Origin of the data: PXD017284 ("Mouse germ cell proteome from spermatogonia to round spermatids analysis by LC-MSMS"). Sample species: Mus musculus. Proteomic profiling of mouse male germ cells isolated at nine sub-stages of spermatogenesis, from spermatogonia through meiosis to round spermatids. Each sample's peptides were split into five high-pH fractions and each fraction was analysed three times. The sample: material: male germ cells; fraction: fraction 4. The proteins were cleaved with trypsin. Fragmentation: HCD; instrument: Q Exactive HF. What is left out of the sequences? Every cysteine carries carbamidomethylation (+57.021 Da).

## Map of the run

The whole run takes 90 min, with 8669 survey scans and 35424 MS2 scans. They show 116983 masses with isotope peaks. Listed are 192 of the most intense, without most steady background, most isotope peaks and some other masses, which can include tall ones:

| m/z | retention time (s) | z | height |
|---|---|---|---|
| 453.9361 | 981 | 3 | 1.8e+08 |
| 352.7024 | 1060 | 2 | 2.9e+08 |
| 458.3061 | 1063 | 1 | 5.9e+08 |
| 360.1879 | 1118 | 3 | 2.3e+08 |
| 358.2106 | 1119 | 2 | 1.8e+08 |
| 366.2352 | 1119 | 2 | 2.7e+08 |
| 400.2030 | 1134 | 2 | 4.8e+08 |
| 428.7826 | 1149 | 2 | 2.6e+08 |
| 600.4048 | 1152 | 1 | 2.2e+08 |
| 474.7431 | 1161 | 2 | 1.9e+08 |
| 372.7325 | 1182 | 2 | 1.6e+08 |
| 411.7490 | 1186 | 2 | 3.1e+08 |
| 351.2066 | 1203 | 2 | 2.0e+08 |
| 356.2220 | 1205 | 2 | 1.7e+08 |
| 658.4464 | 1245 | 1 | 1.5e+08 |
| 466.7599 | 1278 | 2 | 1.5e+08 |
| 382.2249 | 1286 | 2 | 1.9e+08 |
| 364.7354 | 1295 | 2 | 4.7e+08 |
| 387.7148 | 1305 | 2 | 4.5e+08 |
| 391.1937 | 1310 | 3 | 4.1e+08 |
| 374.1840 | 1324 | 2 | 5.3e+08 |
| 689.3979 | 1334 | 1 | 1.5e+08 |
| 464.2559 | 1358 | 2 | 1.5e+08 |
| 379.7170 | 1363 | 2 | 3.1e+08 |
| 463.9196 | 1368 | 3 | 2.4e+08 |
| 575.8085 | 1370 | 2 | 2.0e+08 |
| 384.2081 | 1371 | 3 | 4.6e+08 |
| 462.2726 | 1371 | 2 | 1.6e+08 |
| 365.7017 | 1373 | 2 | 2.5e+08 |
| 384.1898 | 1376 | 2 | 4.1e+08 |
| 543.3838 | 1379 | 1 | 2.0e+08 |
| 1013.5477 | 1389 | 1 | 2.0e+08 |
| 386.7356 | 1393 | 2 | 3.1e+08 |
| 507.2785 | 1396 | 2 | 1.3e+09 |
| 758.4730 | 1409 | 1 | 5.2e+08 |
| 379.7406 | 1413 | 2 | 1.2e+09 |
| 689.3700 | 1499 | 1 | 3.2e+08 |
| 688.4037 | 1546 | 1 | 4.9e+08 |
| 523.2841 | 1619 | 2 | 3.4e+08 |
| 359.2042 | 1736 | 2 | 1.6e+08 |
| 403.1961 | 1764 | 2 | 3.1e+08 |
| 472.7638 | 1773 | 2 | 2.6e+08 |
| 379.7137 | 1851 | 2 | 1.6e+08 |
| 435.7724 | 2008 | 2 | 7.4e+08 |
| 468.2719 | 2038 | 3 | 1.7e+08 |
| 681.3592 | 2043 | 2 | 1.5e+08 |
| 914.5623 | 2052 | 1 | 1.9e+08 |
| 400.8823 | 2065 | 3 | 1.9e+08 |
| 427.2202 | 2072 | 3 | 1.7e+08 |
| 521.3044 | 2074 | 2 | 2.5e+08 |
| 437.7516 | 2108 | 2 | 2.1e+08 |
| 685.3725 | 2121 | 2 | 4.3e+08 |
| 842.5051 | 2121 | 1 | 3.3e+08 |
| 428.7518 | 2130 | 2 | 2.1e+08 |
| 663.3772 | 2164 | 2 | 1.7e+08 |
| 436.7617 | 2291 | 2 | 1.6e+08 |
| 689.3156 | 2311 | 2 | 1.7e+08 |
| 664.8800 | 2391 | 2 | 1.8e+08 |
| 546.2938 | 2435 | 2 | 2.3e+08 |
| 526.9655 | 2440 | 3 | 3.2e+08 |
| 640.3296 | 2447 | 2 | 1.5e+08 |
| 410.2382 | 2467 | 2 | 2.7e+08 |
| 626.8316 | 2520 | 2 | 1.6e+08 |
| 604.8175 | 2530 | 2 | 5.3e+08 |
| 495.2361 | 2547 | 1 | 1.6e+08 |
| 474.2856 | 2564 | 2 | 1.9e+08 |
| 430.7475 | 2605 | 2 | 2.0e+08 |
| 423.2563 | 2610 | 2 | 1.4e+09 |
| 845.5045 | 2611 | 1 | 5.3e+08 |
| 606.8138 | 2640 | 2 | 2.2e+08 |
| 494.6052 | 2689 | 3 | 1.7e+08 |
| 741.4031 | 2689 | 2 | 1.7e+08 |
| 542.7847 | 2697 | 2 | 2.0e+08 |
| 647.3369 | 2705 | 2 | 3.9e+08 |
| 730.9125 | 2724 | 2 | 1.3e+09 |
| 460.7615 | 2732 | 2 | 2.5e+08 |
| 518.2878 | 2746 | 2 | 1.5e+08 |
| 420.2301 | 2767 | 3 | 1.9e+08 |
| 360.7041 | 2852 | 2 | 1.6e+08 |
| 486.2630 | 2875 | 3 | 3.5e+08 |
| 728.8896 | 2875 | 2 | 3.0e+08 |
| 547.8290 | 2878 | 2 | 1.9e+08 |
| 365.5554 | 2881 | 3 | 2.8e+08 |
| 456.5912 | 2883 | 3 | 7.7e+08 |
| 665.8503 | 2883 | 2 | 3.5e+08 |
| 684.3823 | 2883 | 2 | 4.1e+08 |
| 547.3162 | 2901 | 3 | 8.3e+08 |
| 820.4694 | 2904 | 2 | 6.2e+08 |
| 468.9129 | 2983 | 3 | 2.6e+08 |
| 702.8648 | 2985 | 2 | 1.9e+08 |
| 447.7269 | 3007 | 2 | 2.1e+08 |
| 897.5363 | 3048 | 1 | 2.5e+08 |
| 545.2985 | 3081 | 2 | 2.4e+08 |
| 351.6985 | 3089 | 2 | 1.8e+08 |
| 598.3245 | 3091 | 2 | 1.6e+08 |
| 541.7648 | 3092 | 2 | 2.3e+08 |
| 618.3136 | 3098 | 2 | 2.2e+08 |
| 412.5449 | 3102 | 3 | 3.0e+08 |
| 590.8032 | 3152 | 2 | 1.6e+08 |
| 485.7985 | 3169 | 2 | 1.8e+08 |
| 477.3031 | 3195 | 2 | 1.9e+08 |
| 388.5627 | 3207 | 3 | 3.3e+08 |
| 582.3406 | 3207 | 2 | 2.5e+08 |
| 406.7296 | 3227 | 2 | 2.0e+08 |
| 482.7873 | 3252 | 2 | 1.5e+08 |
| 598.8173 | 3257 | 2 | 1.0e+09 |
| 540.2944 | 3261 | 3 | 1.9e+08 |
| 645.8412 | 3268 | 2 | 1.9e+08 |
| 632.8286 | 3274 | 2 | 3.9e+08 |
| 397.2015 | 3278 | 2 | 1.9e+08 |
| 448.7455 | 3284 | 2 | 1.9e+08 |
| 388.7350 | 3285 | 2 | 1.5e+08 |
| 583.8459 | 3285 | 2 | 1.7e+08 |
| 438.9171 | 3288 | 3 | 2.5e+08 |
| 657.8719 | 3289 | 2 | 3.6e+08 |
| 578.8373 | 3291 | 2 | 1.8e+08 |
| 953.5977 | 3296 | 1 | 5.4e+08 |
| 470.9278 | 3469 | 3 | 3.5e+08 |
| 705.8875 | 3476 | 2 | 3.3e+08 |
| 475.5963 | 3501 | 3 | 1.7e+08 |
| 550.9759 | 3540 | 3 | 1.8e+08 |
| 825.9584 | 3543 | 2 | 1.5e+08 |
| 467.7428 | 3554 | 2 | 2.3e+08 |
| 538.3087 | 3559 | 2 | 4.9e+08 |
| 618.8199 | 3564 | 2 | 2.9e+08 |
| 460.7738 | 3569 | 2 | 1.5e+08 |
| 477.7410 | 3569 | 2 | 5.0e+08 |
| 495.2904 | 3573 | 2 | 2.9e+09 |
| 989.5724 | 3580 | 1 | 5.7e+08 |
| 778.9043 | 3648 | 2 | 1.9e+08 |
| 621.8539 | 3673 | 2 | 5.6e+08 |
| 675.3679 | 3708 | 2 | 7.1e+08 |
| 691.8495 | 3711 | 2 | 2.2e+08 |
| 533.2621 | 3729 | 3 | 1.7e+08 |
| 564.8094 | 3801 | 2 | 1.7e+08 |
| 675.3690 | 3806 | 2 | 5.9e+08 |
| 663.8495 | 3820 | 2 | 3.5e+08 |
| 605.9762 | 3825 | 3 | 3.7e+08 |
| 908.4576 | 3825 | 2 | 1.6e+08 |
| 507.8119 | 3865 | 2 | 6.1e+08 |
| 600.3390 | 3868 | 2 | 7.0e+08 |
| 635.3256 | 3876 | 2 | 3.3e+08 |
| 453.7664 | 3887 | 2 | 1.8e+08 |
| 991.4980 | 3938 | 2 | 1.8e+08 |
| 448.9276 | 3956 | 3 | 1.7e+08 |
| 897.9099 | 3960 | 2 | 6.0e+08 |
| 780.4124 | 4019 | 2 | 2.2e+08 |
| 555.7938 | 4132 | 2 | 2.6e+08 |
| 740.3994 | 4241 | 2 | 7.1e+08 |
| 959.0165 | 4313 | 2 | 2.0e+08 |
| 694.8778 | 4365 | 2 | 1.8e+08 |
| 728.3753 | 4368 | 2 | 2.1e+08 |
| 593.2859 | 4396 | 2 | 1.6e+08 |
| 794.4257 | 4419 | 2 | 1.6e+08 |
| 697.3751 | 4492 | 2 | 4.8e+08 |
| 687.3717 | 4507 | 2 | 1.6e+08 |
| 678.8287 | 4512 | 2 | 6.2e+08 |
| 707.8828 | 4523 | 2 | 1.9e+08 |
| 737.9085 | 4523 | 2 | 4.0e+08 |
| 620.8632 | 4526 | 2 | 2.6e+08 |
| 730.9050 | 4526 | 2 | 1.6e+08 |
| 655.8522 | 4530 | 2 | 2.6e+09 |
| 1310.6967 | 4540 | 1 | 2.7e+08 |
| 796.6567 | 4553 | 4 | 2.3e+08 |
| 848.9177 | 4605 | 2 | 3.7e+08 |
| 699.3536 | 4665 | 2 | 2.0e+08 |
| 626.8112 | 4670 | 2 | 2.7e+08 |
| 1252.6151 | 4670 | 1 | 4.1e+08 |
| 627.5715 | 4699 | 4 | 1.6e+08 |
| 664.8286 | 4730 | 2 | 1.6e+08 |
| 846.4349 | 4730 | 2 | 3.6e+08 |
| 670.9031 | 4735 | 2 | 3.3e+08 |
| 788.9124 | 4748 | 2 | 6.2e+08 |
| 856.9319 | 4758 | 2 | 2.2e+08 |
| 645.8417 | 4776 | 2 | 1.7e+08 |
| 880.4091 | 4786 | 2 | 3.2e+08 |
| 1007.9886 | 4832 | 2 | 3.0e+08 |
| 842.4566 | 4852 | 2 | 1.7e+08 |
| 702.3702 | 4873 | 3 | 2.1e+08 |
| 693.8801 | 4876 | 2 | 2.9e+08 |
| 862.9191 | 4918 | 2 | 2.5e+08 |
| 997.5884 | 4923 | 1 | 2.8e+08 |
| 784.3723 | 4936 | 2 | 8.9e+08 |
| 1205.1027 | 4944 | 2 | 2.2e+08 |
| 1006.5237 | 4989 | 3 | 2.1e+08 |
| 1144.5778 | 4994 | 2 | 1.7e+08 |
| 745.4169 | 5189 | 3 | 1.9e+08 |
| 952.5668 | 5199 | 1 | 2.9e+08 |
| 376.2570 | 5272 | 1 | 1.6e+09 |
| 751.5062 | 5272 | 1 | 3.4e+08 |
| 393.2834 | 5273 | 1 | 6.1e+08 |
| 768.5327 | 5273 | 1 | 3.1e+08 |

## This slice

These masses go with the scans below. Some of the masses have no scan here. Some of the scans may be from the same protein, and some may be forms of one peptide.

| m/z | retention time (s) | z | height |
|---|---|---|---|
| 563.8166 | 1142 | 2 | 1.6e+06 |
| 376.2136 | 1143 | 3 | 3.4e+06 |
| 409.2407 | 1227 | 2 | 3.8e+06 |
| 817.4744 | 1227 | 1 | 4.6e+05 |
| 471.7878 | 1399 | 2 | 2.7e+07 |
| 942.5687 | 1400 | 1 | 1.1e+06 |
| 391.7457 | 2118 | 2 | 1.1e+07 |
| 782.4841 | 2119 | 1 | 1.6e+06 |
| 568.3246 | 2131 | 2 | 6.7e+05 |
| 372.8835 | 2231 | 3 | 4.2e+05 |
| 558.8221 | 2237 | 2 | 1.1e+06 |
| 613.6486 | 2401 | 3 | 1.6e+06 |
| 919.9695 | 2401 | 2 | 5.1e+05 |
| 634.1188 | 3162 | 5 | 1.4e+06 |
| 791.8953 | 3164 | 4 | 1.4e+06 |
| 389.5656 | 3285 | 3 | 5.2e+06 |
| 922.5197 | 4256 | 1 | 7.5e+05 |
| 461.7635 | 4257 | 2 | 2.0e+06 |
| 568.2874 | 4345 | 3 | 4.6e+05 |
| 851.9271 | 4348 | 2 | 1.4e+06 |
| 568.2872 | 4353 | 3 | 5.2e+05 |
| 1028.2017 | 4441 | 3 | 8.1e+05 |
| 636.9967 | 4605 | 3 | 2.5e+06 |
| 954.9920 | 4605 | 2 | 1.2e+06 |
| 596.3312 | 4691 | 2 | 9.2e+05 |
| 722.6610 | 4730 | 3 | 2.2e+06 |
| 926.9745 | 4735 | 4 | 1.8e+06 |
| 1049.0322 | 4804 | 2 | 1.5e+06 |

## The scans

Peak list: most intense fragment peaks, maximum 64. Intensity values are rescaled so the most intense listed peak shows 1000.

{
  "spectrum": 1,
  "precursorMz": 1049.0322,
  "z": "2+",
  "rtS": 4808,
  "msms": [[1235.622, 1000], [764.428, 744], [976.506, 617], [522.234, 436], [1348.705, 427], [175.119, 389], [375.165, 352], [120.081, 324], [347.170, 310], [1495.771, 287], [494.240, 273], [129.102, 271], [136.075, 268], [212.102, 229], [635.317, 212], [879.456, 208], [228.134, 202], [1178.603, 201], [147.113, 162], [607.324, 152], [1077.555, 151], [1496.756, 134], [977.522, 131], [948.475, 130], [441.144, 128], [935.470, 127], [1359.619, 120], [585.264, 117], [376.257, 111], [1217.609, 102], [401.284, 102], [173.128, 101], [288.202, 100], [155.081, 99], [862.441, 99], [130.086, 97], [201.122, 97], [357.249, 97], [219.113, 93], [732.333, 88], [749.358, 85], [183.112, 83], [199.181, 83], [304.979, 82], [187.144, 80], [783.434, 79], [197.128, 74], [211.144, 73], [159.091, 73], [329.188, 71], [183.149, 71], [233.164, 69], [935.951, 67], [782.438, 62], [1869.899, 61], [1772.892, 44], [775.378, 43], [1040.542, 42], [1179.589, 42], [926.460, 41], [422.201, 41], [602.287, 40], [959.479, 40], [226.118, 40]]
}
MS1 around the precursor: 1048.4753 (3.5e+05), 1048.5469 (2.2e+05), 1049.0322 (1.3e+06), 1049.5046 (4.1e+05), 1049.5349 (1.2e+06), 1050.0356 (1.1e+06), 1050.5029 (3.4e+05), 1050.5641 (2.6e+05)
Ion assignments: {"120.081": "imm F", "136.075": "imm Y", "155.081": "internal-PG", "175.119": "y1", "212.102": "internal-NP", "228.134": "b2", "288.202": "y2", "375.165": "internal-PGGY", "401.284": "y3", "422.201": "b5-NH3", "522.234": "internal-PGGYF", "585.264": "b6-NH3", "602.287": "b6", "635.317": "internal-PGGYFI", "732.333": "b7-NH3", "749.358": "b7", "764.428": "y6", "862.441": "b8", "879.456": "y7", "926.460": "y17-H2O++", "935.470": "y17++", "959.479": "y8-NH3", "976.506": "y8", "1077.555": "y9", "1178.603": "y10", "1217.609": "y11-H2O", "1235.622": "y11", "1348.705": "y12", "1495.771": "y13", "1772.892": "y16"}
Best hit: LNPGGYFIGTTPN[Deamidated]SFELIR [very strong]
From: mRNA cap guanine-N(7) methyltransferase (Rnmt, Q9D0L8)

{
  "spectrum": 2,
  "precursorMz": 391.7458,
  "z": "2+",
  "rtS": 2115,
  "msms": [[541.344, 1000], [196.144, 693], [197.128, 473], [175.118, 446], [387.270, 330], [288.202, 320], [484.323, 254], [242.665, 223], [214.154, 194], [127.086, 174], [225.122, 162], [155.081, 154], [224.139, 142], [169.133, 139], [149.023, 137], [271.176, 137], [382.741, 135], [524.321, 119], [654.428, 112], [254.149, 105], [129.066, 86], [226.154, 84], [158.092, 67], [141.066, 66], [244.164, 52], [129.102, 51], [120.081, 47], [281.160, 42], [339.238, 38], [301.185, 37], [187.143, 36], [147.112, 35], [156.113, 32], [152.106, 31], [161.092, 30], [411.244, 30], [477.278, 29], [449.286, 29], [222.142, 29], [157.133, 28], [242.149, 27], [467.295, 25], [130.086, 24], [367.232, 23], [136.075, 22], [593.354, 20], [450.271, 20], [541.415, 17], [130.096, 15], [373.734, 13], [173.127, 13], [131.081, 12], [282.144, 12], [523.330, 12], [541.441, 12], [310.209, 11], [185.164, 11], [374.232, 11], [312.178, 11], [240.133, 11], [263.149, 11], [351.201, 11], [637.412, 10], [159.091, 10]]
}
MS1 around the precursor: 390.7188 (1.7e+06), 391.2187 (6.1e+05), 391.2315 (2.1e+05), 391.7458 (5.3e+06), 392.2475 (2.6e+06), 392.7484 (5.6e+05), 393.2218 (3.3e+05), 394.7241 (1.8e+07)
Ion assignments: {"127.086": "internal-GP-CO", "155.081": "internal-GP", "158.092": "y1-NH3", "169.133": "internal-PV-CO", "175.118": "y1", "197.128": "internal-PV", "214.154": "a2", "224.139": "b2-H2O", "225.122": "b2-NH3", "242.149": "b2", "242.665": "y4++", "254.149": "internal-GPV", "271.176": "y5++", "281.160": "b3-H2O", "282.144": "b3-NH3", "288.202": "y2", "310.209": "internal-PVL", "367.232": "internal-LGPV", "382.741": "precursor-H2O++", "387.270": "y3", "467.295": "y4-NH3", "477.278": "b5-H2O", "484.323": "y4", "524.321": "y5-NH3", "541.344": "y5", "654.428": "y6"}
Best hit: QLGPVLR [very strong]
From: Putative helicase MOV-10 (Mov10, P23249)

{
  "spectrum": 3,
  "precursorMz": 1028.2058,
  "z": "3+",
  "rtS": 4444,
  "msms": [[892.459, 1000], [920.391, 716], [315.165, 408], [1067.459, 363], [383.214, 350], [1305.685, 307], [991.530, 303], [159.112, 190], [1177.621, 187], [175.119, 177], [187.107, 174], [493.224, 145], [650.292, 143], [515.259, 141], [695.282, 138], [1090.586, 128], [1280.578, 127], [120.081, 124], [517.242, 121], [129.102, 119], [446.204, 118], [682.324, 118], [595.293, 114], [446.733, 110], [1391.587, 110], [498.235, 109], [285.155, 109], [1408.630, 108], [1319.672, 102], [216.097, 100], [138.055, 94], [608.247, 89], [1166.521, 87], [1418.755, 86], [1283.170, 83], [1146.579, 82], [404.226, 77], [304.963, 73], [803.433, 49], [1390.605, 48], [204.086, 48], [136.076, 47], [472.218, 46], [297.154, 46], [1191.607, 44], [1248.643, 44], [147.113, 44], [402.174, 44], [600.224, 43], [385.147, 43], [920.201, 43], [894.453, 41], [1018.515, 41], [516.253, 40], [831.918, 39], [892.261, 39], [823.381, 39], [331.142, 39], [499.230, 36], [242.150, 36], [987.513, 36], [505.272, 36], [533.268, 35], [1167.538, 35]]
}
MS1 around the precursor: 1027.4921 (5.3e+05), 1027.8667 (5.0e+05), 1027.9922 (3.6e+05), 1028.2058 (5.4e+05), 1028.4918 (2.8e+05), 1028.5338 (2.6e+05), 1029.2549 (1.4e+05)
Ion assignments: {"159.112": "a2", "175.119": "y1", "187.107": "b2", "216.097": "internal-QS", "242.150": "internal-IQ", "297.154": "b3-H2O", "315.165": "b3", "331.142": "internal-QMA", "383.214": "y3", "446.204": "b4", "446.733": "y8++", "498.235": "y4", "499.230": "b5-H2O", "517.242": "b5", "595.293": "y5", "682.324": "y6", "831.918": "b15++", "892.459": "y8", "991.530": "y9", "1090.586": "y10", "1177.621": "y11", "1191.607": "b11", "1283.170": "b25-H2O++", "1305.685": "y13", "1319.672": "b12", "1418.755": "y14"}
Best hit: SVQMAPLVHDIQSQQLGASVVPLSPDHAR as its M+2 isotope [strong]
From: TEX13 family member D (Tex13d, A0A0G2JGA3)

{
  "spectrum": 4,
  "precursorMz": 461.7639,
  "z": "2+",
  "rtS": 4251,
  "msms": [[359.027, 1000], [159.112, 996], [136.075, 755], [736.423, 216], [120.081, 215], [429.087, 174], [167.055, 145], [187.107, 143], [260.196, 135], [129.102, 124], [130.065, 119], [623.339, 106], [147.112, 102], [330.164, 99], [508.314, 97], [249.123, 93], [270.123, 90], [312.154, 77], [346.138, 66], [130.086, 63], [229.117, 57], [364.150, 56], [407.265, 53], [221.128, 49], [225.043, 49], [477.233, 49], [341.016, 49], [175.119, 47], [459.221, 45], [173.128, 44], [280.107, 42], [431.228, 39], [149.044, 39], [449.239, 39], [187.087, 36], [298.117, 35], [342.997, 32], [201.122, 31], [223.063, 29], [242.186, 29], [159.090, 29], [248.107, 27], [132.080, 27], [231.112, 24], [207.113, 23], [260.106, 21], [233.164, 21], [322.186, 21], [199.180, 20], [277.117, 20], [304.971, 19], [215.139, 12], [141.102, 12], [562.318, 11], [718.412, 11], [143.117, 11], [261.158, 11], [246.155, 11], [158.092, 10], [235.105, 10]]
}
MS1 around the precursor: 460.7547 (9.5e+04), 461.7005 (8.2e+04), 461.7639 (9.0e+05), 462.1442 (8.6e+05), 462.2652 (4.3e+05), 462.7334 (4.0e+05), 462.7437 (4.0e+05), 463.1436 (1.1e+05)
Ion assignments: {"120.081": "imm F", "129.102": "y1-H2O", "130.086": "y1-NH3", "147.112": "y1", "159.112": "a2", "187.107": "b2", "242.186": "y2-H2O", "260.196": "y2", "312.154": "internal-LDT-H2O", "330.164": "internal-LDT", "346.138": "internal-DTF-H2O", "364.150": "internal-DTF", "407.265": "y3", "477.233": "internal-LDTF", "508.314": "y4", "623.339": "y5", "718.412": "y6-H2O", "736.423": "y6"}
Best hit: SVLDTFLK [very strong]
From: Spatacsin (Spg11, Q3UHA3)

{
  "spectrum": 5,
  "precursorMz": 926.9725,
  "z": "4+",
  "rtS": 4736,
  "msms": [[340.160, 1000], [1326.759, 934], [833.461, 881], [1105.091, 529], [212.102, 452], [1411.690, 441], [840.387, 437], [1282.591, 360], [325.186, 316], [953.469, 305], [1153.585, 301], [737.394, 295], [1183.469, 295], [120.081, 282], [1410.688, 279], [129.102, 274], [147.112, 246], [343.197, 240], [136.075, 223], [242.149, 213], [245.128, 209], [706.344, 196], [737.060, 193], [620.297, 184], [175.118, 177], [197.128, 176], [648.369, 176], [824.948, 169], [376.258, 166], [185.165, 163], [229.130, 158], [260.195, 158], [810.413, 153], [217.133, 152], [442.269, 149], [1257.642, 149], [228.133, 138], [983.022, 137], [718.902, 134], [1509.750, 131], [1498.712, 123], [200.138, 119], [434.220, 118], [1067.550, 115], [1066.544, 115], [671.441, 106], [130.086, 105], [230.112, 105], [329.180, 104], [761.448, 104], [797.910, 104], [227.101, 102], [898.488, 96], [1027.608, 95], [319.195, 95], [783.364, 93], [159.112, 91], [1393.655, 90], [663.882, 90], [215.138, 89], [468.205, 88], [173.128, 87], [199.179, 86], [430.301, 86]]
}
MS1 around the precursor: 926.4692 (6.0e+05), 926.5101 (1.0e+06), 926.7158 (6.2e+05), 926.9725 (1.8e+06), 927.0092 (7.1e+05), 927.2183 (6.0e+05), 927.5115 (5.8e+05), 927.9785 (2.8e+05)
Ion assignments: {"120.081": "imm F", "175.118": "y1", "185.165": "a2", "648.369": "y6", "737.060": "y21+++", "737.394": "y21+++ isotope", "761.448": "y7", "797.910": "y15++", "983.022": "y19++", "1105.091": "y21++", "1153.585": "y11-NH3", "1257.642": "y12"}
Best hit: LVPEGPSPDSTEGEVPFLGSLSHLSNSAHLTATSLR as its M+2 isotope [weak]
From: Phospholipid-transporting ATPase IF (Atp11b, Q6DFW5), if the peptide is right

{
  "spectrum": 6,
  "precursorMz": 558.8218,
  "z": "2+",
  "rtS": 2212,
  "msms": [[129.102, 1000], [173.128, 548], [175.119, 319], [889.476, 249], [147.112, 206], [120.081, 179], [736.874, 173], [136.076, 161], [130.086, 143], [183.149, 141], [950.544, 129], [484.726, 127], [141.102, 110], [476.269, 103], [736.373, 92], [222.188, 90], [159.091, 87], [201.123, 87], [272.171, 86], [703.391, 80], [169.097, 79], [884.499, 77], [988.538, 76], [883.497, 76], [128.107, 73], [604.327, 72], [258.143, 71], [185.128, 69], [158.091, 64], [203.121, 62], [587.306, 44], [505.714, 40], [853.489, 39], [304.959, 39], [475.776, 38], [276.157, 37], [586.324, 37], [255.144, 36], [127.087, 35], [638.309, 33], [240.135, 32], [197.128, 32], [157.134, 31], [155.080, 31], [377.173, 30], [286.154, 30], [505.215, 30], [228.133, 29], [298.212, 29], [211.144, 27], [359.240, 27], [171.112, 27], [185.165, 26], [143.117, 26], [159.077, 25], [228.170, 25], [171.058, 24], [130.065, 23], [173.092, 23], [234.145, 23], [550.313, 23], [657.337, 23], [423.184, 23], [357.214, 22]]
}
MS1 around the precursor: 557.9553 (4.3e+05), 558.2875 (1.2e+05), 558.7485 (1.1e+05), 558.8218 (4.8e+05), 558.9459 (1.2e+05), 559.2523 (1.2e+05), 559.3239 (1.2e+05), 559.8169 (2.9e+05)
Ion assignments: {"129.102": "y1-H2O", "130.086": "y1-NH3", "147.112": "y1", "159.091": "imm W", "211.144": "b2-NH3", "228.170": "b2", "258.143": "y2-H2O", "276.157": "y2", "476.269": "y4", "550.313": "precursor-NH3++", "586.324": "y5-H2O", "587.306": "y5-NH3", "604.327": "y5", "703.391": "y6", "889.476": "y7", "988.538": "y8"}
Best hit: KVWVQSLEK [very strong]
From: Cyclic AMP-dependent transcription factor ATF-2 (Atf2, P16951)

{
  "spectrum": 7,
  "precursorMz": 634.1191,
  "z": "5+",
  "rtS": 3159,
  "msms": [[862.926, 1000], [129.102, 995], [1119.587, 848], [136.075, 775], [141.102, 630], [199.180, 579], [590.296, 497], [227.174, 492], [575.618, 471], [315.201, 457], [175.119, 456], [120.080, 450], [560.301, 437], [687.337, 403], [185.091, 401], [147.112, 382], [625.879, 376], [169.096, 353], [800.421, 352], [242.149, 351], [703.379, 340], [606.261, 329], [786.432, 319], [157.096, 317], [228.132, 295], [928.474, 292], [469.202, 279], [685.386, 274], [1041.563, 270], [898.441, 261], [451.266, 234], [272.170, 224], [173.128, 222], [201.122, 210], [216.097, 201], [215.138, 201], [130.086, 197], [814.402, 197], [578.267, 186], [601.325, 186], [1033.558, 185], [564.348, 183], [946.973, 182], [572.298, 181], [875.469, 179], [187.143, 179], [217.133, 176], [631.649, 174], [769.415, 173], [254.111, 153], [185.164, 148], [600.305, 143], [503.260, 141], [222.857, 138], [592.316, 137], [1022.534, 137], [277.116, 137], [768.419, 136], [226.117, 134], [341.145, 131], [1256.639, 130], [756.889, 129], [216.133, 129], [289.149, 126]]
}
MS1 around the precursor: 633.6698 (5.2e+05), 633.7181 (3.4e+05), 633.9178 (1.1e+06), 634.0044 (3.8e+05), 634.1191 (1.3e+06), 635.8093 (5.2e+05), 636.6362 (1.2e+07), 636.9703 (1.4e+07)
Ion assignments: {"120.080": "imm F", "136.075": "imm Y", "175.119": "y1", "216.133": "b2", "341.145": "internal-PDQ", "451.266": "y3", "469.202": "internal-PDQQ", "503.260": "y8-NH3++", "560.301": "y9++", "564.348": "y4", "572.298": "b5", "575.618": "y14+++", "606.261": "internal-PDQQH", "631.649": "y16+++", "685.386": "b6", "756.889": "y12++", "768.419": "b7-H2O", "769.415": "b7-NH3", "786.432": "b7", "814.402": "y13++", "862.926": "y14++", "875.469": "y7", "898.441": "y15++", "946.973": "y16++", "1022.534": "y8", "1119.587": "y9", "1256.639": "y10"}
Best hit: SKENLLTPSSQSPAPDQQHPFSSHLYLR as its M+2 isotope [very strong]
From: Spatacsin (Spg11, Q3UHA3)

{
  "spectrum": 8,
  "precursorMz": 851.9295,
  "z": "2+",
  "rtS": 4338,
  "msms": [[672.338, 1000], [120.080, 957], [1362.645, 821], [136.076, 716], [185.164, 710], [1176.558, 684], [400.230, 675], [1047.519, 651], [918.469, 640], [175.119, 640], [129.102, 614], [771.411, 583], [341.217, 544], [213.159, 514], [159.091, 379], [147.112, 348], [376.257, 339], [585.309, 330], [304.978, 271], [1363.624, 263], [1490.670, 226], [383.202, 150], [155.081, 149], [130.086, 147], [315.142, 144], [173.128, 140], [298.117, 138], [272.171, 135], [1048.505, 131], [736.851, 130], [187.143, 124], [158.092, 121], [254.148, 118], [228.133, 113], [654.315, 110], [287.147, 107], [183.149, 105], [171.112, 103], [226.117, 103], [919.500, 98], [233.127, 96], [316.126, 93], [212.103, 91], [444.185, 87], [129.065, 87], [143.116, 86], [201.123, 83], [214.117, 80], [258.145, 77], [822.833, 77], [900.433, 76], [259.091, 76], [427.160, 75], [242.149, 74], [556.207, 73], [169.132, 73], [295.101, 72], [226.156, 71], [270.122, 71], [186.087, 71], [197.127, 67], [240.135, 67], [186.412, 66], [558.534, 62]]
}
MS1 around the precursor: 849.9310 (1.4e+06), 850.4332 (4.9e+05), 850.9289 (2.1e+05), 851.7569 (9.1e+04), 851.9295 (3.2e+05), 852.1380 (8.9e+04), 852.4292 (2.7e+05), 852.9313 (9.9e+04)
Ion assignments: {"120.080": "imm F", "158.092": "y1-NH3", "159.091": "imm W", "175.119": "y1", "185.164": "a2", "186.087": "internal-GQ", "213.159": "b2", "226.117": "internal-QP", "228.133": "internal-VQ", "259.091": "internal-EE", "287.147": "internal-QW-CO", "298.117": "internal-WE-H2O", "315.142": "internal-QW", "316.126": "internal-WE", "341.217": "b3", "383.202": "y3-NH3", "400.230": "y3", "444.185": "internal-QWE", "585.309": "y5", "672.338": "y6", "736.851": "y12-H2O++", "771.411": "y7", "918.469": "y8", "1047.519": "y9", "1176.558": "y10", "1362.645": "y11"}
Best hit: LVQWEEFVSGQPQR [very strong]
From: Biogenesis of lysosome-related organelles complex 1 subunit 5 (Bloc1s5, Q8R015)

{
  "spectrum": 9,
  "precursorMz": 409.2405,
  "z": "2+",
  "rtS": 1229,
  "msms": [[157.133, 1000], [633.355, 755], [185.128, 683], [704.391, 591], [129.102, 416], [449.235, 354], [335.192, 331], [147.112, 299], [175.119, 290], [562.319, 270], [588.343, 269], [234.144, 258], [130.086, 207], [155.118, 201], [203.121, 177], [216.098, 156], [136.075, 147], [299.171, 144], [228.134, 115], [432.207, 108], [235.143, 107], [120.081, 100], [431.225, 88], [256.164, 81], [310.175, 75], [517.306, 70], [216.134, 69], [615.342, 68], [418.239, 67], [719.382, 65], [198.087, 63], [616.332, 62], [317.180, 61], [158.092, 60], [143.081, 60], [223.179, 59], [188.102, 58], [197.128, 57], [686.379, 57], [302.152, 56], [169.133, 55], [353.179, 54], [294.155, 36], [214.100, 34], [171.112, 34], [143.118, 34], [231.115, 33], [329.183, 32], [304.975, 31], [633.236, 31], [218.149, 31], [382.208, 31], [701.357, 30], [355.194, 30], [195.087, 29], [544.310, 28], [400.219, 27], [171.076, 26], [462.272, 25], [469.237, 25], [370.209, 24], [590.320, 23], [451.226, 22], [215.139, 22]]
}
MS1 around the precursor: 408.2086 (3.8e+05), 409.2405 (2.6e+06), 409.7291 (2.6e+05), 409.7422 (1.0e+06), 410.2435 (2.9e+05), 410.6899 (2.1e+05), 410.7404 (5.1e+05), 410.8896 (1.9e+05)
Ion assignments: {"129.102": "y1-H2O", "130.086": "y1-NH3", "143.081": "internal-AA", "147.112": "y1", "157.133": "a2", "185.128": "b2", "188.102": "internal-NT-CO", "198.087": "internal-NT-H2O", "216.098": "internal-NT", "216.134": "y2-H2O", "228.134": "internal-LN", "234.144": "y2", "256.164": "b3", "299.171": "internal-ALN", "317.180": "y6++", "329.183": "internal-LNT", "335.192": "y3", "370.209": "internal-AALN", "400.219": "internal-ALNT", "431.225": "y4-H2O", "432.207": "y4-NH3", "449.235": "y4", "544.310": "y5-H2O", "562.319": "y5", "615.342": "y6-H2O", "616.332": "y6-NH3", "633.355": "y6", "686.379": "y7-H2O", "704.391": "y7"}
Best hit: LAALNTSK [very strong]
From: Spatacsin (Spg11, Q3UHA3)
Another precursor seems to contribute: VMAVAATR (2+), giving y1 175.119, b2 231.115, b3 302.152, y4 418.239, y5 517.306, y6 588.343, y7 719.382

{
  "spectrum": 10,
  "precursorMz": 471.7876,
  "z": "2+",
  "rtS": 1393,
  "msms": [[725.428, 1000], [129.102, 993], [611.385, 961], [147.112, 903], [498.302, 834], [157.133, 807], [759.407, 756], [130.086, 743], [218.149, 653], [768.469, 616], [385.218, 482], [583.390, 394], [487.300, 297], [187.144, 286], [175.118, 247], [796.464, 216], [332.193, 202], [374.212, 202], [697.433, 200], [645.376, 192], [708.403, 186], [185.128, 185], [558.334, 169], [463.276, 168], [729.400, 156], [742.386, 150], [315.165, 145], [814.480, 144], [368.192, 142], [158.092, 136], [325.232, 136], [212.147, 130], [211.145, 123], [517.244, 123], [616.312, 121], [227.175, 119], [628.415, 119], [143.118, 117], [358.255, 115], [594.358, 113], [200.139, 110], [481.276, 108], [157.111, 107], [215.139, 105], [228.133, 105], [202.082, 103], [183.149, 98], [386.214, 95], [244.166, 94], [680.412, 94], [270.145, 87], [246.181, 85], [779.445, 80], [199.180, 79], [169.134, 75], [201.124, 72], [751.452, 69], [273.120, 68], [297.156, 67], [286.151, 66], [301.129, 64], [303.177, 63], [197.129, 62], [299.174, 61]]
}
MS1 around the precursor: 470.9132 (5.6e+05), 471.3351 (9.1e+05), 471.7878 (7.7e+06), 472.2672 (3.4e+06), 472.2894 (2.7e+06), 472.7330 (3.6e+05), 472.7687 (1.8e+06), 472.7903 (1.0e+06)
Ion assignments: {"129.102": "y1-H2O", "130.086": "y1-NH3", "147.112": "y1", "199.180": "internal-LL-CO", "200.139": "y2-H2O", "201.124": "y2-NH3", "218.149": "y2", "227.175": "internal-LL", "228.133": "internal-LN", "315.165": "y3-NH3", "332.193": "y3", "368.192": "b3-NH3", "385.218": "b3", "463.276": "precursor-NH3++", "481.276": "b4-NH3", "498.302": "b4", "583.390": "a5", "594.358": "b5-NH3", "611.385": "b5", "697.433": "a6", "708.403": "b6-NH3", "725.428": "b6", "768.469": "a7", "779.445": "b7-NH3", "796.464": "b7"}
Best hit: RVELLNAK [very strong]
From: Cytoplasmic 60S subunit biogenesis factor ZNF622 (Znf622, Q91VY9)

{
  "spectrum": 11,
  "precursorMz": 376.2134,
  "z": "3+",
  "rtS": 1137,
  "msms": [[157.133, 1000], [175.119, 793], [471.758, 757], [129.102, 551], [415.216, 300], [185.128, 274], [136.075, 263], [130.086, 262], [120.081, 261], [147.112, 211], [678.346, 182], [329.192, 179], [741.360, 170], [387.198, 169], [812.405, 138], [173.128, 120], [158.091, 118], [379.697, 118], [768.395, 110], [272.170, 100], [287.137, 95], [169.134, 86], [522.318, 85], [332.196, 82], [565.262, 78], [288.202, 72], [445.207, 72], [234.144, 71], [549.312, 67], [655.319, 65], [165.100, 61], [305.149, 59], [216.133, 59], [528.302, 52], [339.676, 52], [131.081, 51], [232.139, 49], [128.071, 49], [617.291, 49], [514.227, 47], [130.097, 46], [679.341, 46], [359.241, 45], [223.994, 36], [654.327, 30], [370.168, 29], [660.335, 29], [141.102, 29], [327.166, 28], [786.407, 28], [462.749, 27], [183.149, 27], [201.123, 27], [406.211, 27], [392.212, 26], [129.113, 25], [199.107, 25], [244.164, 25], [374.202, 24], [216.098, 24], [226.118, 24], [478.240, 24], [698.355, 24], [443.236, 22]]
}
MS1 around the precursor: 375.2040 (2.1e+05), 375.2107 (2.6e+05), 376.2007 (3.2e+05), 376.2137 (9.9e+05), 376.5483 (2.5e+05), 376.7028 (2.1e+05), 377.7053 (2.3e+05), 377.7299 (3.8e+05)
Ion assignments: {"129.113": "imm R", "157.133": "a2", "158.091": "y1-NH3", "175.119": "y1", "185.128": "b2", "216.098": "internal-SQ", "370.168": "y3-NH3", "379.697": "y6++", "387.198": "y3", "406.211": "y7-H2O++", "415.216": "y7++", "443.236": "internal-ASQR", "462.749": "y8-H2O++", "471.758": "y8++", "528.302": "y9++", "654.327": "y5-NH3", "741.360": "y6-NH3", "812.405": "y7-NH3"}
Best hit: AILASQRPDR [very strong]
From: Spatacsin (Spg11, Q3UHA3)

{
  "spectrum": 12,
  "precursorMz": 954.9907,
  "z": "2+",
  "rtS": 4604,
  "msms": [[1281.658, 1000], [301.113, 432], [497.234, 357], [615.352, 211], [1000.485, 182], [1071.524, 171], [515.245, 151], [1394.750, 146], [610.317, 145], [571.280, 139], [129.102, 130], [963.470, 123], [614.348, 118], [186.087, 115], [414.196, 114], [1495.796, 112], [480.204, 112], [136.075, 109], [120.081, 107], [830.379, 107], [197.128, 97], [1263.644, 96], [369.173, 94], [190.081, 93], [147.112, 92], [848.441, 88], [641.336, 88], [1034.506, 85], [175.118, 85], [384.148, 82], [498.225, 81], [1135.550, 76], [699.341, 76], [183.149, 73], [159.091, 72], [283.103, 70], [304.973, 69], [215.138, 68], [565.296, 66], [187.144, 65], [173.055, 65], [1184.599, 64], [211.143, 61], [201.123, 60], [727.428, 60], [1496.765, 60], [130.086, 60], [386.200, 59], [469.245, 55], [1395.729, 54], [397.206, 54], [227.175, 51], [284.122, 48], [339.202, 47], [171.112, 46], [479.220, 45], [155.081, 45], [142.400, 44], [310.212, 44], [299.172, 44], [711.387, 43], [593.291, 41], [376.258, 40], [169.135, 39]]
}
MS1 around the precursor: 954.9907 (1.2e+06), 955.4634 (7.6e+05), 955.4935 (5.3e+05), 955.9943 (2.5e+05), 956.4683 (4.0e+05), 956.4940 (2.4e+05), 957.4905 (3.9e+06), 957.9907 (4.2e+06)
Ion assignments: {"129.102": "y1-H2O", "130.086": "y1-NH3", "147.112": "y1", "171.112": "internal-GI", "173.055": "b2", "183.149": "internal-LP-CO", "186.087": "internal-GQ", "187.144": "internal-LT-CO", "197.128": "internal-LT-H2O", "211.143": "internal-LP", "215.138": "internal-LT", "283.103": "b3-H2O", "299.172": "internal-GQL", "301.113": "b3", "339.202": "internal-PLAG", "386.200": "a4", "414.196": "b4", "497.234": "b5-H2O", "515.245": "b5", "571.280": "y5", "610.317": "b6-H2O", "641.336": "y12++", "699.341": "y6", "830.379": "y7", "1000.485": "y9", "1071.524": "y10", "1184.599": "y11", "1263.644": "y12-H2O", "1281.658": "y12", "1394.750": "y13", "1495.796": "y14"}
Best hit: DGQLTLPLAGIMQHDATK [very strong]
From: Transcription initiation factor TFIID subunit 1 (Taf1, Q80UV9)

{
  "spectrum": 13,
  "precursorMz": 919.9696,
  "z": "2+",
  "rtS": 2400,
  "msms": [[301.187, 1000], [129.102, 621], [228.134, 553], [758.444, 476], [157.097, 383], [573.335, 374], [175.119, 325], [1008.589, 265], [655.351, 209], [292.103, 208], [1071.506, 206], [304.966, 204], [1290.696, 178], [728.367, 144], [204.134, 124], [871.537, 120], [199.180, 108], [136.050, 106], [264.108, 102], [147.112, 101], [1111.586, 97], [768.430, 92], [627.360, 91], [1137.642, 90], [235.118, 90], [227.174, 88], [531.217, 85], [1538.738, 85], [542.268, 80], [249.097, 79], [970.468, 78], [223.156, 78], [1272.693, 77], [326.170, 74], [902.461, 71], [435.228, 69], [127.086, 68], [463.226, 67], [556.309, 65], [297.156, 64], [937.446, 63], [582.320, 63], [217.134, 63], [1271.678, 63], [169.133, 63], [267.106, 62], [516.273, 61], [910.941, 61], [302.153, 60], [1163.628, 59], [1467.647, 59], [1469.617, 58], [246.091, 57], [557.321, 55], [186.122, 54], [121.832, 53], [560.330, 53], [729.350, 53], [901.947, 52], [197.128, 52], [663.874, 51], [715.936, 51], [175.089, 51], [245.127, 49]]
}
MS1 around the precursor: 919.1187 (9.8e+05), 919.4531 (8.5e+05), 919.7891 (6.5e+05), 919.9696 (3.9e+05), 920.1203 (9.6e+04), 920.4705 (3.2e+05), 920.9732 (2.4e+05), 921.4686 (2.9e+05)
Ion assignments: {"129.102": "y1-H2O", "147.112": "y1", "186.122": "y2-H2O", "199.180": "a2", "204.134": "y2", "227.174": "b2", "301.187": "y3", "516.273": "y6", "556.309": "b11++", "627.360": "a6", "655.351": "b6", "728.367": "y8", "768.430": "b7", "970.468": "y11", "1071.506": "y12", "1111.586": "b11", "1538.738": "b16"}
Best hit: LIAYGHITGNAPDSGAPGK [very strong]
From: Brefeldin A-inhibited guanine nucleotide-exchange protein 2 (Arfgef2, A2A5R2)

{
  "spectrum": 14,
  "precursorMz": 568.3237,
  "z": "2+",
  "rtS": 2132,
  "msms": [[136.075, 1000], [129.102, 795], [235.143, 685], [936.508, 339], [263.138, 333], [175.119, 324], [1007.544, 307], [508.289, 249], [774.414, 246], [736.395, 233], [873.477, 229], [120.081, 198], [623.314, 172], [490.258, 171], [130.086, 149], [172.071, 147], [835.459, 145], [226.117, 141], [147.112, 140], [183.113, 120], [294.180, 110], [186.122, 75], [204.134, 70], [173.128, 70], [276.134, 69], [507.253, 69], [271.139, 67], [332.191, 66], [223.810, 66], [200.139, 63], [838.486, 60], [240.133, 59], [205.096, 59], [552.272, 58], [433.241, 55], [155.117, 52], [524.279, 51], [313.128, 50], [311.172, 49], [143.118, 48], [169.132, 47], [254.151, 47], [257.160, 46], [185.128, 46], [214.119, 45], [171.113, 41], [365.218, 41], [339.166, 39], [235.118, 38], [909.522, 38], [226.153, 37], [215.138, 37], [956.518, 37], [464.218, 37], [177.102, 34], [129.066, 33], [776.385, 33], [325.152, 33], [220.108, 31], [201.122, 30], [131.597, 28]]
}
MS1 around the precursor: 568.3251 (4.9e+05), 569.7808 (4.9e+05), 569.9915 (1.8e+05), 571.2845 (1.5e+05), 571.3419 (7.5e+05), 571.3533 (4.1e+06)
Ion assignments: {"136.075": "imm Y", "175.119": "y1", "183.113": "b2-NH3", "200.139": "b2", "257.160": "y2-NH3", "508.289": "y4", "623.314": "y5", "736.395": "y6", "835.459": "y7", "936.508": "y8", "1007.544": "y9"}
Best hit: KATVIDAYVR [very strong]
From: Transcription initiation factor TFIID subunit 1 (Taf1, Q80UV9)
Another precursor seems to contribute: VYVGNLGTGAGK (2+), giving y1 147.112, y2 204.134, b2 263.138, y4 332.191, y5 433.241, y6 490.258, y10 873.477

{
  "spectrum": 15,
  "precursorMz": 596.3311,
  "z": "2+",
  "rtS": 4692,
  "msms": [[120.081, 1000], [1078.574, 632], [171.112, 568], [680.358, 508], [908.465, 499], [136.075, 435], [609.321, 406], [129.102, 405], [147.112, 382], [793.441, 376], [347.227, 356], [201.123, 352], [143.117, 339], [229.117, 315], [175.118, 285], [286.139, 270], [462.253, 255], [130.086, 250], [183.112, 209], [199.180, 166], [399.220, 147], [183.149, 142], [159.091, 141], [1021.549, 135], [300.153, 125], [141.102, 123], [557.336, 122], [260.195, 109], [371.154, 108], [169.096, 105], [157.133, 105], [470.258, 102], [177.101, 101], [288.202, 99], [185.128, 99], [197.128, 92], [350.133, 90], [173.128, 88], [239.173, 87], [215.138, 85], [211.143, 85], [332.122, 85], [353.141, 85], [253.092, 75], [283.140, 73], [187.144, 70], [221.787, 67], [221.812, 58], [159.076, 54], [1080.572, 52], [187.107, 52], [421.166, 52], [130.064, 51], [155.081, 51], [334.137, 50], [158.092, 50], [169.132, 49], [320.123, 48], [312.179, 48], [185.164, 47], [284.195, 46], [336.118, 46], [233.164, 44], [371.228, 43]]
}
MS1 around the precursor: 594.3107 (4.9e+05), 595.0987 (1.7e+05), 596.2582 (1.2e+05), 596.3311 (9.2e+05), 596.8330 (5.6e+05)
Ion assignments: {"120.081": "imm F", "129.102": "y1-H2O", "130.086": "y1-NH3", "143.117": "a2", "147.112": "y1", "157.133": "internal-LA-CO", "171.112": "b2", "173.128": "internal-SL-CO", "183.112": "internal-SL-H2O", "185.128": "internal-LA", "201.123": "internal-SL", "229.117": "internal-LD", "260.195": "y2", "284.195": "b3", "286.139": "internal-GLD", "300.153": "internal-DLA", "332.122": "internal-FDS-H2O", "334.137": "internal-AFD", "347.227": "y3", "350.133": "internal-FDS", "371.228": "a4", "399.220": "b4", "421.166": "internal-AFDS", "462.253": "y4", "609.321": "y5", "680.358": "y6", "793.441": "y7", "908.465": "y8", "1021.549": "y9", "1078.574": "y10"}
Best hit: IGLDLAFDSLK [very strong]
From: Spatacsin (Spg11, Q3UHA3)

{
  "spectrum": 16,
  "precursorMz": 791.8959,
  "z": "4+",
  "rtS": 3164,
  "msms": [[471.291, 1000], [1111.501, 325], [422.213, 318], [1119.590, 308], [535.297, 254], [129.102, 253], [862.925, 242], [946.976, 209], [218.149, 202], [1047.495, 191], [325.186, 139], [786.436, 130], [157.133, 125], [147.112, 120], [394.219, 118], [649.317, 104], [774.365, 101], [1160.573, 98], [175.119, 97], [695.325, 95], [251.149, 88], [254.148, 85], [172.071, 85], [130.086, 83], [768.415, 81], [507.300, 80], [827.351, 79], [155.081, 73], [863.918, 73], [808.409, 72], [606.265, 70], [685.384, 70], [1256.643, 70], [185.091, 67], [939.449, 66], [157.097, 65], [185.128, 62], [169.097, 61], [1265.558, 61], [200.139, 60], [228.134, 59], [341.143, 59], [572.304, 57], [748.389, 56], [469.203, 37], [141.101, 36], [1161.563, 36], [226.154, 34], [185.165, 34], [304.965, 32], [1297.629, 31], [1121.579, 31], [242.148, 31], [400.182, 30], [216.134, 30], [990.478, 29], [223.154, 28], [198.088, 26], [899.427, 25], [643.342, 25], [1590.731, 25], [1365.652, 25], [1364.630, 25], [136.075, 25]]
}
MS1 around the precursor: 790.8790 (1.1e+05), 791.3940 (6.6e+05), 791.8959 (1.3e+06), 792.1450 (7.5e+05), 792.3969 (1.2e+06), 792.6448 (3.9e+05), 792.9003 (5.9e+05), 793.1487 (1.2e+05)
Ion assignments: {"136.075": "imm Y", "175.119": "y1", "216.134": "b2", "341.143": "internal-PDQ", "400.182": "internal-PSSQ", "469.203": "internal-PDQQ", "572.304": "b5", "606.265": "internal-PDQQH", "685.384": "b6", "768.415": "b7-H2O", "786.436": "b7", "862.925": "y14++", "946.976": "y16++", "990.478": "y17++", "1119.590": "y9", "1256.643": "y10"}
Best hit: SKENLLTPSSQSPAPDQQHPFSSHLYLR [strong]
From: Spatacsin (Spg11, Q3UHA3)

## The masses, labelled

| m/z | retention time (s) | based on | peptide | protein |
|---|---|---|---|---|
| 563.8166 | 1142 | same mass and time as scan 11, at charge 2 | AILASQRPDR | Spg11 |
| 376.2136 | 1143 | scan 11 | AILASQRPDR | Spg11 |
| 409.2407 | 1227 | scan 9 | LAALNTSK | Spg11 |
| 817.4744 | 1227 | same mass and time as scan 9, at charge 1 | LAALNTSK | Spg11 |
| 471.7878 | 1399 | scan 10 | RVELLNAK | Znf622 |
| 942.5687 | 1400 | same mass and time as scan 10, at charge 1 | RVELLNAK | Znf622 |
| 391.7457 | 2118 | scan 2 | QLGPVLR | Mov10 |
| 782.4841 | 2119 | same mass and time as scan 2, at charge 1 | QLGPVLR | Mov10 |
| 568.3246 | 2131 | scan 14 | KATVIDAYVR | Taf1 |
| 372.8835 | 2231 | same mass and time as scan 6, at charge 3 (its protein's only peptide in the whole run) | KVWVQSLEK | Atf2 (rests on one peptide) |
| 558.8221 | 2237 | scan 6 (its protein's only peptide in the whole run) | KVWVQSLEK | Atf2 (rests on one peptide) |
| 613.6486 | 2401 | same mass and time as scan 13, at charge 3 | LIAYGHITGNAPDSGAPGK | Arfgef2 |
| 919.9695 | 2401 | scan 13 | LIAYGHITGNAPDSGAPGK | Arfgef2 |
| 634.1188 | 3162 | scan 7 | SKENLLTPSSQSPAPDQQHPFSSHLYLR as its M+2 isotope | Spg11 |
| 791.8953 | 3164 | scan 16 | SKENLLTPSSQSPAPDQQHPFSSHLYLR | Spg11 |
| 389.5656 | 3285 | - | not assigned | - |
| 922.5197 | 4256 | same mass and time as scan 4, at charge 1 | SVLDTFLK | Spg11 |
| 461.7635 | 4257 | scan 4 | SVLDTFLK | Spg11 |
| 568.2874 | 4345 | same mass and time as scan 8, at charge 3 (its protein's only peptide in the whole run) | LVQWEEFVSGQPQR | Bloc1s5 (rests on one peptide) |
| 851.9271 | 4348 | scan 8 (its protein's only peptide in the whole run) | LVQWEEFVSGQPQR | Bloc1s5 (rests on one peptide) |
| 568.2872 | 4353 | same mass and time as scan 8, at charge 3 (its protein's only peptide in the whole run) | LVQWEEFVSGQPQR | Bloc1s5 (rests on one peptide) |
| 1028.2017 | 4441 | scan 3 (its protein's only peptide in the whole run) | SVQMAPLVHDIQSQQLGASVVPLSPDHAR as its M+2 isotope | Tex13d (rests on one peptide) |
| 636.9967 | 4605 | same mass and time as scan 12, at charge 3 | DGQLTLPLAGIMQHDATK | Taf1 |
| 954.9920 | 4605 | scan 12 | DGQLTLPLAGIMQHDATK | Taf1 |
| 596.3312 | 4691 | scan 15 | IGLDLAFDSLK | Spg11 |
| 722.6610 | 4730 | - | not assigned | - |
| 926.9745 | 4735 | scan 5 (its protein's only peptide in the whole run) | LVPEGPSPDSTEGEVPFLGSLSHLSNSAHLTATSLR as its M+2 isotope (uncertain) | Atp11b, if the peptide is right (rests on one peptide) |
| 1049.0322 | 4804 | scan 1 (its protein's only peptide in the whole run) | LNPGGYFIGTTPN[Deamidated]SFELIR | Rnmt (rests on one peptide) |

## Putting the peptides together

- Scans 4, 7, 9, 11, 15 and 16: 5 peptides of Spatacsin (Spg11, Q3UHA3). These scans cover residues 544-571, 717-727, 821-828, 1832-1839 and 2009-2018 of its 2430 residues.
- Scans 12 and 14: 2 peptides of Transcription initiation factor TFIID subunit 1 (Taf1, Q80UV9). These scans cover residues 225-242 and 1208-1217 of its 1891 residues.